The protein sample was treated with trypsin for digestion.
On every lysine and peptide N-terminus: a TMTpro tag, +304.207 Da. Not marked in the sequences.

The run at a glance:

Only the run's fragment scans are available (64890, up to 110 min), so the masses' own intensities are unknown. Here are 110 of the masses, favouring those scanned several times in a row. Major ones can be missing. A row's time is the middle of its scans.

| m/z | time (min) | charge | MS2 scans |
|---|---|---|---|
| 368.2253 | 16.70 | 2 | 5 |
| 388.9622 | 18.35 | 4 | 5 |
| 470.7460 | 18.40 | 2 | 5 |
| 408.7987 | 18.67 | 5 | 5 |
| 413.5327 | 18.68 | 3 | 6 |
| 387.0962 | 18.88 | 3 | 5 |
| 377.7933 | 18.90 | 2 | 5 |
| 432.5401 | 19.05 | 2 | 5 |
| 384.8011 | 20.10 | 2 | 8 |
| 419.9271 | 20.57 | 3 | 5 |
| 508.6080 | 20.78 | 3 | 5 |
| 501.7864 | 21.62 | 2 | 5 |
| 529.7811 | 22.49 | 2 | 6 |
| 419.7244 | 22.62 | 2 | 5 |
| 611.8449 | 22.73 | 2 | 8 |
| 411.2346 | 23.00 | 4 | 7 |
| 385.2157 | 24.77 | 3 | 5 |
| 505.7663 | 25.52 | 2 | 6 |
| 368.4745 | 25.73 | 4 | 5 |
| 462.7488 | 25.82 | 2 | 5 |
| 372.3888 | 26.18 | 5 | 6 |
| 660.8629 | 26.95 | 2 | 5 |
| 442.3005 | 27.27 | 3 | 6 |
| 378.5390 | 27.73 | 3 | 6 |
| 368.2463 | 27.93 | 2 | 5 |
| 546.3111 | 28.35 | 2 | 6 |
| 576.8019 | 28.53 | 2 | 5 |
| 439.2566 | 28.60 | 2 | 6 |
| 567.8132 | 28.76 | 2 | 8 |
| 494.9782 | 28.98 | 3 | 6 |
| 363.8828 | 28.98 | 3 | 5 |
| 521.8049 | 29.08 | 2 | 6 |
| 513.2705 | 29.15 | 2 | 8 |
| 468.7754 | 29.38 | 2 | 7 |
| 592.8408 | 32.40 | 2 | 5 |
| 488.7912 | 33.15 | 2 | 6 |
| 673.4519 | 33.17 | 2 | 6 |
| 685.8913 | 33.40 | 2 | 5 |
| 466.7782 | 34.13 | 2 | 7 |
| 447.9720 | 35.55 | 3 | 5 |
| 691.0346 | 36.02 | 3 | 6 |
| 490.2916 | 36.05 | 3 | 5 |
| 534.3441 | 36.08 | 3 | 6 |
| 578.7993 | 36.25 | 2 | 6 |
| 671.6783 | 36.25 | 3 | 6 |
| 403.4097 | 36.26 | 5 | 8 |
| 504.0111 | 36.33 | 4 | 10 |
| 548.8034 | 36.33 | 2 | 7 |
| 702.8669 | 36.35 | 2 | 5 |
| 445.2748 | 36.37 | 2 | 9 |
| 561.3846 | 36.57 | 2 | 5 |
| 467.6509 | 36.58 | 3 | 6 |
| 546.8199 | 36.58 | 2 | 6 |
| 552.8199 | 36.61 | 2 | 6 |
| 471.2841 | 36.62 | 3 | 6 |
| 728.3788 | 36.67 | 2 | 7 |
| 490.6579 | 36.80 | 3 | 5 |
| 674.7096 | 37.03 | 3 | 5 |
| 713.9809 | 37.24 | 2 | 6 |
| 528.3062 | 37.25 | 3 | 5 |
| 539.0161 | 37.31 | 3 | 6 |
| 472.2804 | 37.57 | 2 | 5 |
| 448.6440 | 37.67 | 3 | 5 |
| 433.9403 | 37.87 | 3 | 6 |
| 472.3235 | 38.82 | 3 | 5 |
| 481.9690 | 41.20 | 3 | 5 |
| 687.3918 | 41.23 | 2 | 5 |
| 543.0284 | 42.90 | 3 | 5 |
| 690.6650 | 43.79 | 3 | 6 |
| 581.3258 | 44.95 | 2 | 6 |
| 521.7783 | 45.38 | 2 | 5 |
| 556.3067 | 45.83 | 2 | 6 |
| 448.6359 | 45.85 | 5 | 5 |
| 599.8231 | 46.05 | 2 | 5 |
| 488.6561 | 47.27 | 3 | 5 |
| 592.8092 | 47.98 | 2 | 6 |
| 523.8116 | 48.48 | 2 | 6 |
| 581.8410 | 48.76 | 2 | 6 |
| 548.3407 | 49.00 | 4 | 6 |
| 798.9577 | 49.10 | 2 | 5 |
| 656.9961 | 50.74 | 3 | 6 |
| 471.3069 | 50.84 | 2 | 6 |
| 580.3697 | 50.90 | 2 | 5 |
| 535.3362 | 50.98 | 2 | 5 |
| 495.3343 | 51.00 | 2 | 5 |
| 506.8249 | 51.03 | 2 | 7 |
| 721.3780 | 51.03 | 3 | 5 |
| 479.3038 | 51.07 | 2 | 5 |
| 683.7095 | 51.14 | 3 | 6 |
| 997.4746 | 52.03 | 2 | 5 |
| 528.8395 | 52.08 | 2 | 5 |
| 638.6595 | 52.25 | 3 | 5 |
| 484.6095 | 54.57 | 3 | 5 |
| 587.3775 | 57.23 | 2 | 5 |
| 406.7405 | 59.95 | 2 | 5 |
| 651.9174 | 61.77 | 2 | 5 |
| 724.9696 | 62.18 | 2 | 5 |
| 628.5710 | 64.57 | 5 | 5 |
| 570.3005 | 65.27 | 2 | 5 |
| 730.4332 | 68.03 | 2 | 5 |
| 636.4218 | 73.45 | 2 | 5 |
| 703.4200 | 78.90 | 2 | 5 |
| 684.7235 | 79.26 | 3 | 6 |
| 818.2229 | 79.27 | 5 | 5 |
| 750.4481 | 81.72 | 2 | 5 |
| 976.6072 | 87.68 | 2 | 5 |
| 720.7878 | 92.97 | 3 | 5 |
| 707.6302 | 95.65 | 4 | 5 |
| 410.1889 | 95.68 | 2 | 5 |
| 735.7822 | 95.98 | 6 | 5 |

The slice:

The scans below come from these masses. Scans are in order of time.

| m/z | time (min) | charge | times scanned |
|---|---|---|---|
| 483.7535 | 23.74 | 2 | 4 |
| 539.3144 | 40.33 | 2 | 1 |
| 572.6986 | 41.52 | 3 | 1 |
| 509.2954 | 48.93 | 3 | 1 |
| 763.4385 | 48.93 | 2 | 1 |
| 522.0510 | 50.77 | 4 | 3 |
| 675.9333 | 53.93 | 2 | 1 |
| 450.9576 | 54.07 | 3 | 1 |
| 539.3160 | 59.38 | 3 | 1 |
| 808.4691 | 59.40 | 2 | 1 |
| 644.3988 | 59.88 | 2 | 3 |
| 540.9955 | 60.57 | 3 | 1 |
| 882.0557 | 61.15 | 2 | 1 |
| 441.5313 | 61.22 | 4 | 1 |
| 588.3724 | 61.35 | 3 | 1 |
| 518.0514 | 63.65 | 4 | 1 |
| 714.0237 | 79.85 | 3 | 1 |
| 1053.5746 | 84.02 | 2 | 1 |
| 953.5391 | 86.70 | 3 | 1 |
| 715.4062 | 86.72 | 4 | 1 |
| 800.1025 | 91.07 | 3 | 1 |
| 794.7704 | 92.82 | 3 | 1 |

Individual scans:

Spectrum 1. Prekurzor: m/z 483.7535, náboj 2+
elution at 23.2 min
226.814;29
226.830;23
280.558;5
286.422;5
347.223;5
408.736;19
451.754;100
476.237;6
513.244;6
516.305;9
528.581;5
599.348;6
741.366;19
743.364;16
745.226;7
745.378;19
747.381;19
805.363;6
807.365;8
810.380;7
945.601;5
Match: no peptide assigned

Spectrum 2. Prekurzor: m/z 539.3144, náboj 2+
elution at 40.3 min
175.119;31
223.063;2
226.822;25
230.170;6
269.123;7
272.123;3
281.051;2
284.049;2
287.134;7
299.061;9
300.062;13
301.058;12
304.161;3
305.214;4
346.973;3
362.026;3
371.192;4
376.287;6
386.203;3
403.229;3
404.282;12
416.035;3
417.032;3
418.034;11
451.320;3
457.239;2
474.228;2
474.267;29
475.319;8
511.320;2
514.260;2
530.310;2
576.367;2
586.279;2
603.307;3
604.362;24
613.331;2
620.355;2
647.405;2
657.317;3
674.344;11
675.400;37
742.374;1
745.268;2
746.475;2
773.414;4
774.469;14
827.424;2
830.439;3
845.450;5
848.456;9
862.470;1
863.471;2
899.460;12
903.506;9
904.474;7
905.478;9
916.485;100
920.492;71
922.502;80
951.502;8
Match: VAEAVER (99%)
Peaks accounted for: 175.12 y1 | 272.12 internal AEA | 287.13 y2-NH3 | 304.16 y2 | 305.21 tag ion | 371.19 internal AEAV | 376.29 a1 | 386.20 y3-NH3 | 403.23 y3 | 404.28 b1 | 457.24 y4-NH3 | 474.27 y4 | 475.32 b2 | 530.31 prec-H2O^2 | 576.37 a3 | 586.28 y5-NH3 | 603.31 y5 | 604.36 b3 | 647.41 a4 | 657.32 y6-NH3 | 674.34 y6 | 675.40 b4 | 746.48 a5 | 774.47 b5 | 903.51 b6

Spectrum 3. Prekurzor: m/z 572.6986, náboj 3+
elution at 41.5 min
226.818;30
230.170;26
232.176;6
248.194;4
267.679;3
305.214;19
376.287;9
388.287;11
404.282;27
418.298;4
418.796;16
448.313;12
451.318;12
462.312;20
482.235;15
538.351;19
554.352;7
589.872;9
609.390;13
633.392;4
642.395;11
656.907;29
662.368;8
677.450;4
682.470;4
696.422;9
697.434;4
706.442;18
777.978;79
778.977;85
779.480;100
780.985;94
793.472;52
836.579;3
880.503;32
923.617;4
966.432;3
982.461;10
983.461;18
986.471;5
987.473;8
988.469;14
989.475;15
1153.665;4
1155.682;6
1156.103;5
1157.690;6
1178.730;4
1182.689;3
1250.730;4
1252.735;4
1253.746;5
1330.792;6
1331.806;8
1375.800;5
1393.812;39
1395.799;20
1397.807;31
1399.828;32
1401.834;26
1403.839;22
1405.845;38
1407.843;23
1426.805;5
Match: VKSPSASK (99%)
Peaks accounted for: 305.21 tag ion | 376.29 a1 | 404.28 b1 | 418.80 b2^2 | 451.32 y1 | 462.31 b3^2 | 538.35 y2 | 554.35 b5^2 | 589.87 b6^2 | 609.39 y3 | 633.39 b7^2 | 656.91 y7^2 | 696.42 y4 | 793.47 y5 | 836.58 b2 | 880.50 y6 | 923.62 b3 | 1178.73 b6

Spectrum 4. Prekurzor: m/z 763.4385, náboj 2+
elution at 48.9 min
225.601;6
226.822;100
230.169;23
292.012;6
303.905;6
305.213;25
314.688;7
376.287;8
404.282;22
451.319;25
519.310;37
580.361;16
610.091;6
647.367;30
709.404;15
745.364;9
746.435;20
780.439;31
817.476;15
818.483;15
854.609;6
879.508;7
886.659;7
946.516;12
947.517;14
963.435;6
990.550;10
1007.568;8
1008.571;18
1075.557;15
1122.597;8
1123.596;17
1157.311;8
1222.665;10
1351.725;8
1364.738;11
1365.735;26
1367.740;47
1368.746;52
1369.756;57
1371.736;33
Match: VDQVAEEK (99%)
Peaks accounted for: 305.21 tag ion | 376.29 a1 | 404.28 b1 | 451.32 y1 | 519.31 b2 | 580.36 y2 | 647.37 b3 | 709.40 y3 | 746.44 b4 | 780.44 y4 | 817.48 b5 | 818.48 b5 iso1 | 879.51 y5 | 946.52 b6 | 990.55 y6-NH3 | 1007.57 y6 | 1075.56 b7 | 1122.60 y7

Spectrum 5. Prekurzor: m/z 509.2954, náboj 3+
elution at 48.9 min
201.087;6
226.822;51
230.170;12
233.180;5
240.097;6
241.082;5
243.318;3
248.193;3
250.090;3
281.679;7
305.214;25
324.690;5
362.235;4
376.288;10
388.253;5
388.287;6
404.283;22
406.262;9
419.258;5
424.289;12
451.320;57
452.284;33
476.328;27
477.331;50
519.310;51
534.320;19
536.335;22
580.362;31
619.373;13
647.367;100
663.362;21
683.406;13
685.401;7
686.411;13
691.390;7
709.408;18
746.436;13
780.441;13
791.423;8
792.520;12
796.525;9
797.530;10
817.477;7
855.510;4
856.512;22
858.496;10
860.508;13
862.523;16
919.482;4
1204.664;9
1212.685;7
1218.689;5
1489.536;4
The same neutral mass as scan 4, at another charge and at about the same time. Shared peaks include that scan's b2, b3, b4, b5, y1, y2, y3 and y4.
Match: VDQVAEEK (99%)
Peaks accounted for: 201.09 internal AE | 281.68 y2-H2O^2 | 305.21 tag ion | 376.29 a1 | 404.28 b1 | 451.32 y1 | 519.31 b2 | 580.36 y2 | 619.37 a3 | 647.37 b3 | 691.39 y3-H2O | 709.41 y3 | 746.44 b4 | 780.44 y4 | 817.48 b5

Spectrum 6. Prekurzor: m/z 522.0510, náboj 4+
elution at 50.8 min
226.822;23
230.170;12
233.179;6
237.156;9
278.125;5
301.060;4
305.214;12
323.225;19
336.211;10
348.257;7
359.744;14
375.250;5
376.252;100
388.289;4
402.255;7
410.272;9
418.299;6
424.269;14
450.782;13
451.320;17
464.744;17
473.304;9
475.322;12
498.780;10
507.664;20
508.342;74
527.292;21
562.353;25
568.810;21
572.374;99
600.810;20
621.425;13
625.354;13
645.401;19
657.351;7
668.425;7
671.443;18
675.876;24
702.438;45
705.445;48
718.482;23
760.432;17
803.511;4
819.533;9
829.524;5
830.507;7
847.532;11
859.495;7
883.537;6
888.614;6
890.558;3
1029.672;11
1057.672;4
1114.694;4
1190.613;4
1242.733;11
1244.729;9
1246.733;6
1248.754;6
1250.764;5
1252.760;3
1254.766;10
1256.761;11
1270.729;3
Match: APVVTIM[Oxidation]GHVDHGK (99%)
Peaks accounted for: 305.21 tag ion | 348.26 a1 | 376.25 b1 | 451.32 y1 | 473.30 b2 | 498.78 y6^2 | 508.34 y2 | 527.29 y7^2 | 568.81 y8-CH4SO^2 | 572.37 b3 | 600.81 y8^2 | 625.35 y9-CH4SO^2 | 645.40 y3 | 657.35 y9^2 | 671.44 b4 | 760.43 y4 | 859.50 y5
Further peaks fit a co-eluting peptide: RTLATPIGK [z=3] - 621.43 y3 | 718.48 y4 | 847.53 b5 | 890.56 y6 | 1057.67 b7 | 1114.69 b8

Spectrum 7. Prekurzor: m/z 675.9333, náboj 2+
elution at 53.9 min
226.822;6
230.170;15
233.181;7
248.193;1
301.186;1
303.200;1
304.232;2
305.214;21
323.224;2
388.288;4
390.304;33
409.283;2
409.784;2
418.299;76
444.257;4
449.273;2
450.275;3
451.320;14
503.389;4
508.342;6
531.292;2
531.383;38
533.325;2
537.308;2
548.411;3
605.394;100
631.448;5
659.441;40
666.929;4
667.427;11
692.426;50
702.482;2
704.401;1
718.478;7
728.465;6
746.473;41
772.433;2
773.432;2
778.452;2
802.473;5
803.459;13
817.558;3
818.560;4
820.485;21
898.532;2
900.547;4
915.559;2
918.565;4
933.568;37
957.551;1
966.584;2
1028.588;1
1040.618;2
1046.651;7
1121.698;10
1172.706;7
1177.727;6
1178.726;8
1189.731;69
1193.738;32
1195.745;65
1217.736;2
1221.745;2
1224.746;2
Match: IIQSPGK (99%)
Peaks accounted for: 305.21 tag ion | 390.30 a1 | 418.30 b1 | 451.32 y1 | 503.39 a2 | 508.34 y2 | 531.38 b2 | 605.39 y3 | 631.45 a3 | 659.44 b3 | 666.93 prec-H2O^2 | 692.43 y4 | 718.48 a4 | 728.47 b4-H2O | 746.47 b4 | 802.47 y5-H2O | 803.46 y5-NH3 | 820.49 y5 | 900.55 b6 | 915.56 y6-H2O | 933.57 y6

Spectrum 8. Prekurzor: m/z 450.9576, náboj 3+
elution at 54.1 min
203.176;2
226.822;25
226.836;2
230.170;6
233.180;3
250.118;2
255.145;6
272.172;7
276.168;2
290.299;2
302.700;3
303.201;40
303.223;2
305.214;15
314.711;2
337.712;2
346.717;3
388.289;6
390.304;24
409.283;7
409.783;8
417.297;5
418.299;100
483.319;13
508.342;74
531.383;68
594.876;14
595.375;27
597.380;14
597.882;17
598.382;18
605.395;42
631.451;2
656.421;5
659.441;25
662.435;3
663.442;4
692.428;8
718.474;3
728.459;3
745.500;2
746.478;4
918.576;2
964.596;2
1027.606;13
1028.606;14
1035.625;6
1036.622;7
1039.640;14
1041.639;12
The same neutral mass as scan 7, at another charge and at about the same time. The peaks in common include that scan's b1, b2, b3, b4, y2, y3 and y4.
Match: IIQSPGK (95%)
Peaks accounted for: 303.20 y3^2 | 305.21 tag ion | 337.71 y4-H2O^2 | 346.72 y4^2 | 390.30 a1 | 418.30 b1 | 508.34 y2 | 531.38 b2 | 605.40 y3 | 631.45 a3 | 659.44 b3 | 692.43 y4 | 718.47 a4 | 728.46 b4-H2O | 746.48 b4

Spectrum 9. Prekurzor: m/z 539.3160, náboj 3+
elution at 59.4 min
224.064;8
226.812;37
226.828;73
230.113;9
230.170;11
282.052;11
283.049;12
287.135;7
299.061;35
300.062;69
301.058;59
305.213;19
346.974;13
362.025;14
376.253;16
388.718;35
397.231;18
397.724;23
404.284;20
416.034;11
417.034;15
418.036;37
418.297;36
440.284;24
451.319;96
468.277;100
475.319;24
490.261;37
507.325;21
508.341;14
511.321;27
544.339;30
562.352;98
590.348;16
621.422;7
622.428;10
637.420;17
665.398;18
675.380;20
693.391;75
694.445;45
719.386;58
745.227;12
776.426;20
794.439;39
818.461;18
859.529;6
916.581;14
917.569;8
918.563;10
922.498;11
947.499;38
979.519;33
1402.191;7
Match: LGSMTQGVSK (99%)
Peaks accounted for: 287.14 internal TQG | 305.21 tag ion | 418.30 b1 | 451.32 y1 | 475.32 b2 | 544.34 b3-H2O | 562.35 b3 | 637.42 y3 | 665.40 a4 | 675.38 b4-H2O | 693.39 b4 | 694.45 y4 | 776.43 b5-H2O | 794.44 b5 | 922.50 b6 | 979.52 b7

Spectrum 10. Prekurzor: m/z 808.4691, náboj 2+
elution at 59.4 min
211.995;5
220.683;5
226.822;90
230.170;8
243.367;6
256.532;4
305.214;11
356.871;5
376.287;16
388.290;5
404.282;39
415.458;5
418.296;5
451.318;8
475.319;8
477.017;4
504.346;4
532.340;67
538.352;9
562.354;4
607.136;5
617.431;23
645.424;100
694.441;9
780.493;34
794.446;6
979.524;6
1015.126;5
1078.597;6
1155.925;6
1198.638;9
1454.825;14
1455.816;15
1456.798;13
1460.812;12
The same neutral mass as scan 9, at another charge and at about the same time. Recurring here: that scan's b1, b2, b3, b5, b7, y1 and y4.
Match: LGSMTQGVSK (90%)
Peaks accounted for: 305.21 tag ion | 418.30 b1 | 451.32 y1 | 475.32 b2 | 538.35 y2 | 562.35 b3 | 694.44 y4 | 794.45 b5 | 979.52 b7 | 1078.60 b8 | 1198.64 y9

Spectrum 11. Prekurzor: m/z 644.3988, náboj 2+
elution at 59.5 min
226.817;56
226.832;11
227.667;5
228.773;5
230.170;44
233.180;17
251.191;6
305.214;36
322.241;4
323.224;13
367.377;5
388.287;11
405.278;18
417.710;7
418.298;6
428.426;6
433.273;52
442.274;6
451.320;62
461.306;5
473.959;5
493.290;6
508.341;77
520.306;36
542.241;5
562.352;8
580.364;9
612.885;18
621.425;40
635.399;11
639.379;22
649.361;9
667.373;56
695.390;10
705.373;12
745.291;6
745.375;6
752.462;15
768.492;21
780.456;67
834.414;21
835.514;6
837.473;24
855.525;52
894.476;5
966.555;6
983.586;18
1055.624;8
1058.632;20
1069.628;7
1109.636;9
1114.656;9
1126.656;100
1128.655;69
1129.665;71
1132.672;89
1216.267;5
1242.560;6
Match: no reliable match

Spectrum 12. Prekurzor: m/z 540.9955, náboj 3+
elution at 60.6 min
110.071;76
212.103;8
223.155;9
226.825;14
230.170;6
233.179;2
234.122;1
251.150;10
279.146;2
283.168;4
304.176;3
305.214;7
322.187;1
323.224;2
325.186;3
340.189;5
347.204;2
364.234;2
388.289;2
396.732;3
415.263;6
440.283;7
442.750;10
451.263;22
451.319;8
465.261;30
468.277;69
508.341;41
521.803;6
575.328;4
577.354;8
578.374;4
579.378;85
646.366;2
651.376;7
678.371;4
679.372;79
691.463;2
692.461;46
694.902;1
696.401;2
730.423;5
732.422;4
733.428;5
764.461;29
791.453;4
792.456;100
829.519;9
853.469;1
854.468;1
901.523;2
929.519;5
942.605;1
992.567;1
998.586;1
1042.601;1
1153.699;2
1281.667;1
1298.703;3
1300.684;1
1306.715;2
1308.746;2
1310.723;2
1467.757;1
Match: YPNLHLAGK (99%)
Peaks accounted for: 110.07 Imm-H | 212.10 internal PN | 223.16 internal LH-CO | 251.15 internal LH | 305.21 tag ion | 322.19 internal HLA | 325.19 internal PNL | 364.23 internal LHL | 415.26 y5^2 | 440.28 a1 | 451.32 y1 | 465.26 b5^2 | 468.28 b1 | 508.34 y2 | 521.80 b6^2 | 575.33 internal PNLHL | 577.35 y8^2 | 579.38 y3 | 646.37 internal PNLHLA | 651.38 a3 | 679.37 b3 | 692.46 y4 | 764.46 a4 | 792.46 b4 | 829.52 y5 | 901.52 a5 | 929.52 b5 | 942.61 y6 | 1042.60 b6 | 1153.70 y8

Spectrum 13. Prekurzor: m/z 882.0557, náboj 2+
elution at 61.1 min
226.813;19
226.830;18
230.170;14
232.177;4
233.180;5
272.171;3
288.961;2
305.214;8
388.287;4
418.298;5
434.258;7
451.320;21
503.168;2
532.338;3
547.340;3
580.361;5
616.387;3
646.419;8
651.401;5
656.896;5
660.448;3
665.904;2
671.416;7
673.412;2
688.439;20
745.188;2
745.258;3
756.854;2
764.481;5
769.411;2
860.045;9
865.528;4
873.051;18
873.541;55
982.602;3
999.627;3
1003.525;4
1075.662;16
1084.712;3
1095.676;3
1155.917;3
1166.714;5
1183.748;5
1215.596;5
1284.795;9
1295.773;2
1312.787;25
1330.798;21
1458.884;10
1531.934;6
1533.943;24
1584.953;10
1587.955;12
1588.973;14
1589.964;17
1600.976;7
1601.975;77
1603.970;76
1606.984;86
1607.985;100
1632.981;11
Match: LNRPLTLAEK (99%)
Peaks accounted for: 305.21 tag ion | 418.30 b1 | 451.32 y1 | 532.34 b2 | 580.36 y2 | 616.39 y8^2 | 651.40 y3 | 656.90 b9^2 | 660.45 a3 | 671.42 b3-NH3 | 673.41 y9^2 | 688.44 b3 | 764.48 y4 | 865.53 y5 | 873.05 prec-H2O^2 | 873.54 prec-NH3^2 | 982.60 b6-NH3 | 999.63 b6 | 1075.66 y7 | 1095.68 b7-NH3 | 1166.71 b8-NH3 | 1183.75 b8 | 1284.80 a9 | 1295.77 b9-NH3 | 1312.79 b9

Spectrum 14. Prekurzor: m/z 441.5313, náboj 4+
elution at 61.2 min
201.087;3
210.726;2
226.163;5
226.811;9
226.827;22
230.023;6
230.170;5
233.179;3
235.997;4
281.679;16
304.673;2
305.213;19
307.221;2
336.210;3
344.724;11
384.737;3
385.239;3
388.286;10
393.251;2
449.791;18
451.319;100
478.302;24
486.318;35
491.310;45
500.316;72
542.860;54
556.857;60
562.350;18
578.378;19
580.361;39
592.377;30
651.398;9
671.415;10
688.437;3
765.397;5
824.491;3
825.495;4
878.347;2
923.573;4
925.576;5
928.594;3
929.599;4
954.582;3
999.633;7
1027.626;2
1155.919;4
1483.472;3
The same neutral mass as scan 13, at another charge and at about the same time. Recurring here: scan 13's b3, b6, y1, y2 and y3.
Match: LNRPLTLAEK (99%)
Peaks accounted for: 201.09 internal AE | 226.16 y1^2 | 281.68 y2-H2O^2 | 305.21 tag ion | 336.21 b3-NH3^2 | 344.72 b3^2 | 384.74 b4-NH3^2 | 393.25 b4^2 | 449.79 b5^2 | 451.32 y1 | 491.31 b6-H2O^2 | 500.32 b6^2 | 556.86 b7^2 | 562.35 y2-H2O | 580.36 y2 | 592.38 b8^2 | 651.40 y3 | 671.42 b3-NH3 | 688.44 b3 | 999.63 b6

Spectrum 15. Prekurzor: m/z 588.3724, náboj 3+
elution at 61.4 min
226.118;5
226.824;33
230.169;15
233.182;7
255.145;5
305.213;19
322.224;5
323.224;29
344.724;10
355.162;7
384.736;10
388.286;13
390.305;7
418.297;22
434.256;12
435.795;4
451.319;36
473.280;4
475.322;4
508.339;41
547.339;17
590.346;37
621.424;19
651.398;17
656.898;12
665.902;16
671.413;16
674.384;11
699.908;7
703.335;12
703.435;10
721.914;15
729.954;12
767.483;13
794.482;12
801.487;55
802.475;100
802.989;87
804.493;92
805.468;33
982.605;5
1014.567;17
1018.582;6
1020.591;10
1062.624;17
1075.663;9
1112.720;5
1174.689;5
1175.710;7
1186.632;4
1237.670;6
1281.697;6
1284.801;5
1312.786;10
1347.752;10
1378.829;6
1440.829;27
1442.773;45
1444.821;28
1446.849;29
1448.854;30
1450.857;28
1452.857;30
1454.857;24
Same neutral mass as scan 14, in a different charge state and at about the same time. The peaks in common include scan 14's b3^2, y1 and y3.
Match: LNRPLTLAEK (90%)
Peaks accounted for: 305.21 tag ion | 344.72 b3^2 | 384.74 b4-NH3^2 | 390.31 a1 | 418.30 b1 | 451.32 y1 | 651.40 y3 | 656.90 b9^2 | 671.41 b3-NH3 | 767.48 b4-H2O | 982.61 b6-NH3 | 1075.66 y7 | 1312.79 b9

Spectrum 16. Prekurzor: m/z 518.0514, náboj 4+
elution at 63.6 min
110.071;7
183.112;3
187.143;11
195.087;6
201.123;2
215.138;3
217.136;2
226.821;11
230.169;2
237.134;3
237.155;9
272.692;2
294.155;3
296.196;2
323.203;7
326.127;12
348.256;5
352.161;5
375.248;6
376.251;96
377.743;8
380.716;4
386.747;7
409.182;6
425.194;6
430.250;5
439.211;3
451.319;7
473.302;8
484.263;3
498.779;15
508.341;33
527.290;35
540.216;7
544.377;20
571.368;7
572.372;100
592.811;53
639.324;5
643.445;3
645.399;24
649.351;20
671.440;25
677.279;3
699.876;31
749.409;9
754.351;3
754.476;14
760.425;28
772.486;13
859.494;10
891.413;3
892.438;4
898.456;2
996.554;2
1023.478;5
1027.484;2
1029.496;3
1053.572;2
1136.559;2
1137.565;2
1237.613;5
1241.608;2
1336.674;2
Relative to scan 6, the neutral mass is about 16.00 Da lighter. Shared peaks include scan 6's b4, y1, y2, y3, y4, y5, y6^2 and y7^2. Shifted by that mass, divided by the ion's charge: scan 6's y8^2 to 592.81, y9^2 to 649.35.
Match: APVVTIMGHVDHGK (99%)
Peaks accounted for: 110.07 Imm-H | 183.11 internal VT-H2O | 187.14 internal TI-CO | 195.09 internal GH | 201.12 internal VT | 215.14 internal TI | 237.13 internal HV | 294.16 internal GHV | 296.20 internal PVV | 323.20 y3^2 | 326.13 internal MGH | 348.26 a1 | 352.16 internal HVD | 376.25 b1 | 380.72 y4^2 | 409.18 internal GHVD | 425.19 internal MGHV | 430.25 y5^2 | 439.21 internal IMGH | 451.32 y1 | 473.30 b2 | 498.78 y6^2 | 508.34 y2 | 527.29 y7^2 | 544.38 a3 | 572.37 b3 | 592.81 y8^2 | 643.45 a4 | 645.40 y3 | 649.35 y9^2 | 671.44 b4 | 699.88 y10^2 | 749.41 y11^2 | 754.48 b5-H2O | 760.43 y4 | 772.49 b5 | 859.49 y5 | 996.55 y6 | 1053.57 y7

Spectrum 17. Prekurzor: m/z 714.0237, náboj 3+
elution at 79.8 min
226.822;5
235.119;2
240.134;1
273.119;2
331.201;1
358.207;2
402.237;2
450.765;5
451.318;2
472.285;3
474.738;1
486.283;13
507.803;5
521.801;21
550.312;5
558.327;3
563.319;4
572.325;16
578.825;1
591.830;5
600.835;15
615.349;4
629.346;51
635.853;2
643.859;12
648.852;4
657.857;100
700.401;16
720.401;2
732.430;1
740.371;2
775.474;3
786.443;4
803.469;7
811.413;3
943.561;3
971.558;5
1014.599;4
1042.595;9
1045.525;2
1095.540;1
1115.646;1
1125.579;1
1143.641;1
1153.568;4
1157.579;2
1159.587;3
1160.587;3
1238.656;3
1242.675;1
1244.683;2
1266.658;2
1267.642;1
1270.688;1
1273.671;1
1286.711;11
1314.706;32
Match: TWGAPYDPHAFLSSMR (90%)
Peaks accounted for: 474.74 y8^2 | 720.40 b4 | 740.37 y6 | 811.41 y7 | 1045.53 y9 | 1095.54 b7

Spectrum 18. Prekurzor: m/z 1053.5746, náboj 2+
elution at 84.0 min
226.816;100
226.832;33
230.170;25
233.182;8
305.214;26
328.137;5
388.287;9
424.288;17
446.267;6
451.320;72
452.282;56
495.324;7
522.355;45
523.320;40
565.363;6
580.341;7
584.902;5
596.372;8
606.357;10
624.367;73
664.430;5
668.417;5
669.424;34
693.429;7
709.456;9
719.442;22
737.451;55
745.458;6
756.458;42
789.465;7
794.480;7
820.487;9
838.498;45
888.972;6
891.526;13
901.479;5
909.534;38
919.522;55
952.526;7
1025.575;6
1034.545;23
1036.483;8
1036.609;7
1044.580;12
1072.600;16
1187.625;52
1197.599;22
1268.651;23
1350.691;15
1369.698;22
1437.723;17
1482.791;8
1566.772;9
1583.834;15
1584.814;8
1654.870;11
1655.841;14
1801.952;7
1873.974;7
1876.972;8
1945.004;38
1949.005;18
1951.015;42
Match: FATITAYDYSFAK (99%)
Peaks accounted for: 305.21 tag ion | 424.29 a1 | 451.32 y1 | 452.28 b1 | 495.32 a2 | 522.36 y2 | 523.32 b2 | 596.37 a3 | 606.36 b3-H2O | 624.37 b3 | 669.42 y3 | 709.46 a4 | 719.44 b4-H2O | 737.45 b4 | 756.46 y4 | 820.49 b5-H2O | 838.50 b5 | 891.53 b6-H2O | 909.53 b6 | 919.52 y5 | 1034.55 y6 | 1044.58 prec-H2O^2 | 1072.60 b7 | 1187.63 b8 | 1197.60 y7 | 1268.65 y8 | 1350.69 b9 | 1369.70 y9 | 1437.72 b10 | 1482.79 y10 | 1566.77 b11-H2O | 1583.83 y11 | 1654.87 y12 | 1655.84 b12

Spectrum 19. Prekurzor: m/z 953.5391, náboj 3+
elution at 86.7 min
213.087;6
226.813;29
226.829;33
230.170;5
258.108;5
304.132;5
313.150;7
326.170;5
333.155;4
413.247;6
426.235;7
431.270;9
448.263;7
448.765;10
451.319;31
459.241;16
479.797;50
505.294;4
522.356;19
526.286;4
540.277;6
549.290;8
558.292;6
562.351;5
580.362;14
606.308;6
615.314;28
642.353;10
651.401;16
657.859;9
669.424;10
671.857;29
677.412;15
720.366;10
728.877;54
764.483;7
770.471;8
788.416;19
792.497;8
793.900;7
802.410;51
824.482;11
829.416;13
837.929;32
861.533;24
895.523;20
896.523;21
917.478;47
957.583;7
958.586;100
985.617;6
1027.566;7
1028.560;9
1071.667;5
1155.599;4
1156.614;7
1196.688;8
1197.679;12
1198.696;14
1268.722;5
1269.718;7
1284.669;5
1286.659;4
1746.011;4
Match: AEHFQPTNINFALLPPLAEK (99%)
Peaks accounted for: 313.15 internal PTN | 333.16 internal NFA | 426.24 internal PTNI | 431.27 y5^2 | 451.32 y1 | 459.24 b5^2 | 479.80 y6^2 | 505.29 b2 | 540.28 internal PTNIN | 549.29 b7-H2O^2 | 558.29 b7^2 | 562.35 y2-H2O | 580.36 y2 | 606.31 b8-H2O^2 | 615.31 b8^2 | 642.35 b3 | 651.40 y3 | 671.86 b9^2 | 720.37 b10-NH3^2 | 728.88 b10^2 | 764.48 y4 | 793.90 b11-NH3^2 | 802.41 b11^2 | 829.42 b12-NH3^2 | 837.93 b12^2 | 861.53 y5 | 917.48 b5 | 958.59 y6 | 1071.67 y7

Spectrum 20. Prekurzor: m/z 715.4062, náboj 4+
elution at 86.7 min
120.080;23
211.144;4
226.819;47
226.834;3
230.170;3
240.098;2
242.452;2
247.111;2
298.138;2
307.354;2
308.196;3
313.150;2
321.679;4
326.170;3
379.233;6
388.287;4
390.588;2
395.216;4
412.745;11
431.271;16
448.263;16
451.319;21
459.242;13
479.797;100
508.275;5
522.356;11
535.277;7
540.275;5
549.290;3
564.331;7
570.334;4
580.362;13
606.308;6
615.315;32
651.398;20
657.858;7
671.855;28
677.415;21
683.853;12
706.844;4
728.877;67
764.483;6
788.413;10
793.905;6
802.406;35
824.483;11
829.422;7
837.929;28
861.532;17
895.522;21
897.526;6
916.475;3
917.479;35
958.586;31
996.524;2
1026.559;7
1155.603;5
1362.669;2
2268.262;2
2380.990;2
Same neutral mass as scan 19, in a different charge state and at about the same time. The peaks in common include scan 19's y1, y2, y3, y4, y5, y5^2, y6 and y6^2.
Match: AEHFQPTNINFALLPPLAEK (99%)
Peaks accounted for: 120.08 Imm-F | 211.14 internal LP | 308.20 internal LPP | 313.15 internal PTN | 321.68 b3^2 | 379.23 internal PPLA | 395.22 b4^2 | 431.27 y5^2 | 451.32 y1 | 459.24 b5^2 | 479.80 y6^2 | 508.28 internal PPLAE | 540.28 internal PTNIN | 549.29 b7-H2O^2 | 580.36 y2 | 606.31 b8-H2O^2 | 615.32 b8^2 | 651.40 y3 | 671.86 b9^2 | 728.88 b10^2 | 764.48 y4 | 793.91 b11-NH3^2 | 802.41 b11^2 | 829.42 b12-NH3^2 | 837.93 b12^2 | 861.53 y5 | 917.48 b5 | 958.59 y6 | 996.52 b6-H2O
Further peaks fit a co-eluting peptide: TGTLFAMEQM[Oxidation]GVAPDLTTFAK [z=4] - 522.36 y2 | 564.33 b3 | 677.42 b4 | 824.48 b5 | 895.52 b6 | 1026.56 b7 | 1155.60 b8

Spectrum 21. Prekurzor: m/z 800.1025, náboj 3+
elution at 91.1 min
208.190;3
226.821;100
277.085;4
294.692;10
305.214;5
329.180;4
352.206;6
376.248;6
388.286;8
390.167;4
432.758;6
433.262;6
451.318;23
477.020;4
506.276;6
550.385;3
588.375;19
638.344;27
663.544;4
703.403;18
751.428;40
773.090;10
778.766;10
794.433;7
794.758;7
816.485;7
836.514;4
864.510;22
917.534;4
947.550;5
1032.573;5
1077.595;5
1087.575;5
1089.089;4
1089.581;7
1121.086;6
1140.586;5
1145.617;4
Match: AFDIIM[Oxidation]ELNNTLDHK (99%)
Peaks accounted for: 277.09 internal M[Oxidation]E | 294.69 y2^2 | 305.21 tag ion | 329.18 internal NTL | 352.21 y3^2 | 376.25 b1 | 390.17 internal IM[Oxidation]E | 451.32 y1 | 588.38 y2 | 638.34 b3 | 703.40 y3 | 751.43 b4 | 778.77 prec-CH4SO^3 | 816.49 y4 | 836.51 a5 | 864.51 b5 | 917.53 y5 | 947.55 b6-CH4SO | 1140.59 b7 | 1145.62 y7

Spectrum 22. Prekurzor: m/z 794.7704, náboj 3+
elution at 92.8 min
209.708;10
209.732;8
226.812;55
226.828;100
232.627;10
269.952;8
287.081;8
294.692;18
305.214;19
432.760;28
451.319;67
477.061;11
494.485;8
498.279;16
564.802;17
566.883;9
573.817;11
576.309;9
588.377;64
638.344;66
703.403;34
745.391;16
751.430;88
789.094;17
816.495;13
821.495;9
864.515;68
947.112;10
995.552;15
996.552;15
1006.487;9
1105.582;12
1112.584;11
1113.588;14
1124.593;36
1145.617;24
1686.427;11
Relative to scan 21, the neutral mass is about 16.00 Da lighter. The peaks in common include scan 21's b4, b5, y1, y2, y2^2, y3, y4 and y7. Moved by the same mass: scan 21's b7 to 1124.59.
Match: AFDIIMELNNTLDHK (99%)
Peaks accounted for: 294.69 y2^2 | 305.21 tag ion | 451.32 y1 | 564.80 y7-NH3^2 | 588.38 y2 | 638.34 b3 | 703.40 y3 | 751.43 b4 | 789.09 prec-NH3^3 | 816.50 y4 | 864.52 b5 | 995.55 b6 | 996.55 b6 iso1 | 1124.59 b7 | 1145.62 y7

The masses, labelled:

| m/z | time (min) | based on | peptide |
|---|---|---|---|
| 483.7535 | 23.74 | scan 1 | unknown |
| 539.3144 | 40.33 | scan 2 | VAEAVER |
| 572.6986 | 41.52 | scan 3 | VKSPSASK |
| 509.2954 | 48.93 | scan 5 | VDQVAEEK |
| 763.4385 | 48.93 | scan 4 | VDQVAEEK |
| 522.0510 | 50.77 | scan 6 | APVVTIM[Oxidation]GHVDHGK |
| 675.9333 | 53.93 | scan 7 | IIQSPGK |
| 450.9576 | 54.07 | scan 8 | IIQSPGK |
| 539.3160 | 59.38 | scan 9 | LGSMTQGVSK |
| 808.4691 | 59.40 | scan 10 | LGSMTQGVSK |
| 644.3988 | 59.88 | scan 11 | unknown |
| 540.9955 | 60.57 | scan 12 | YPNLHLAGK |
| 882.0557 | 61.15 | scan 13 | LNRPLTLAEK |
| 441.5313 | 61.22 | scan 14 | LNRPLTLAEK |
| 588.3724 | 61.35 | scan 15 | LNRPLTLAEK |
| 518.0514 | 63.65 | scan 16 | APVVTIMGHVDHGK |
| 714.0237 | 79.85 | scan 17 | TWGAPYDPHAFLSSMR |
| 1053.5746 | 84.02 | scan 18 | FATITAYDYSFAK |
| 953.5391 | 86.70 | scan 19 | AEHFQPTNINFALLPPLAEK |
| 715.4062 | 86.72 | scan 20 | AEHFQPTNINFALLPPLAEK |
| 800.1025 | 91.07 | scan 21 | AFDIIM[Oxidation]ELNNTLDHK |
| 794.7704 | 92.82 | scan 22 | AFDIIMELNNTLDHK |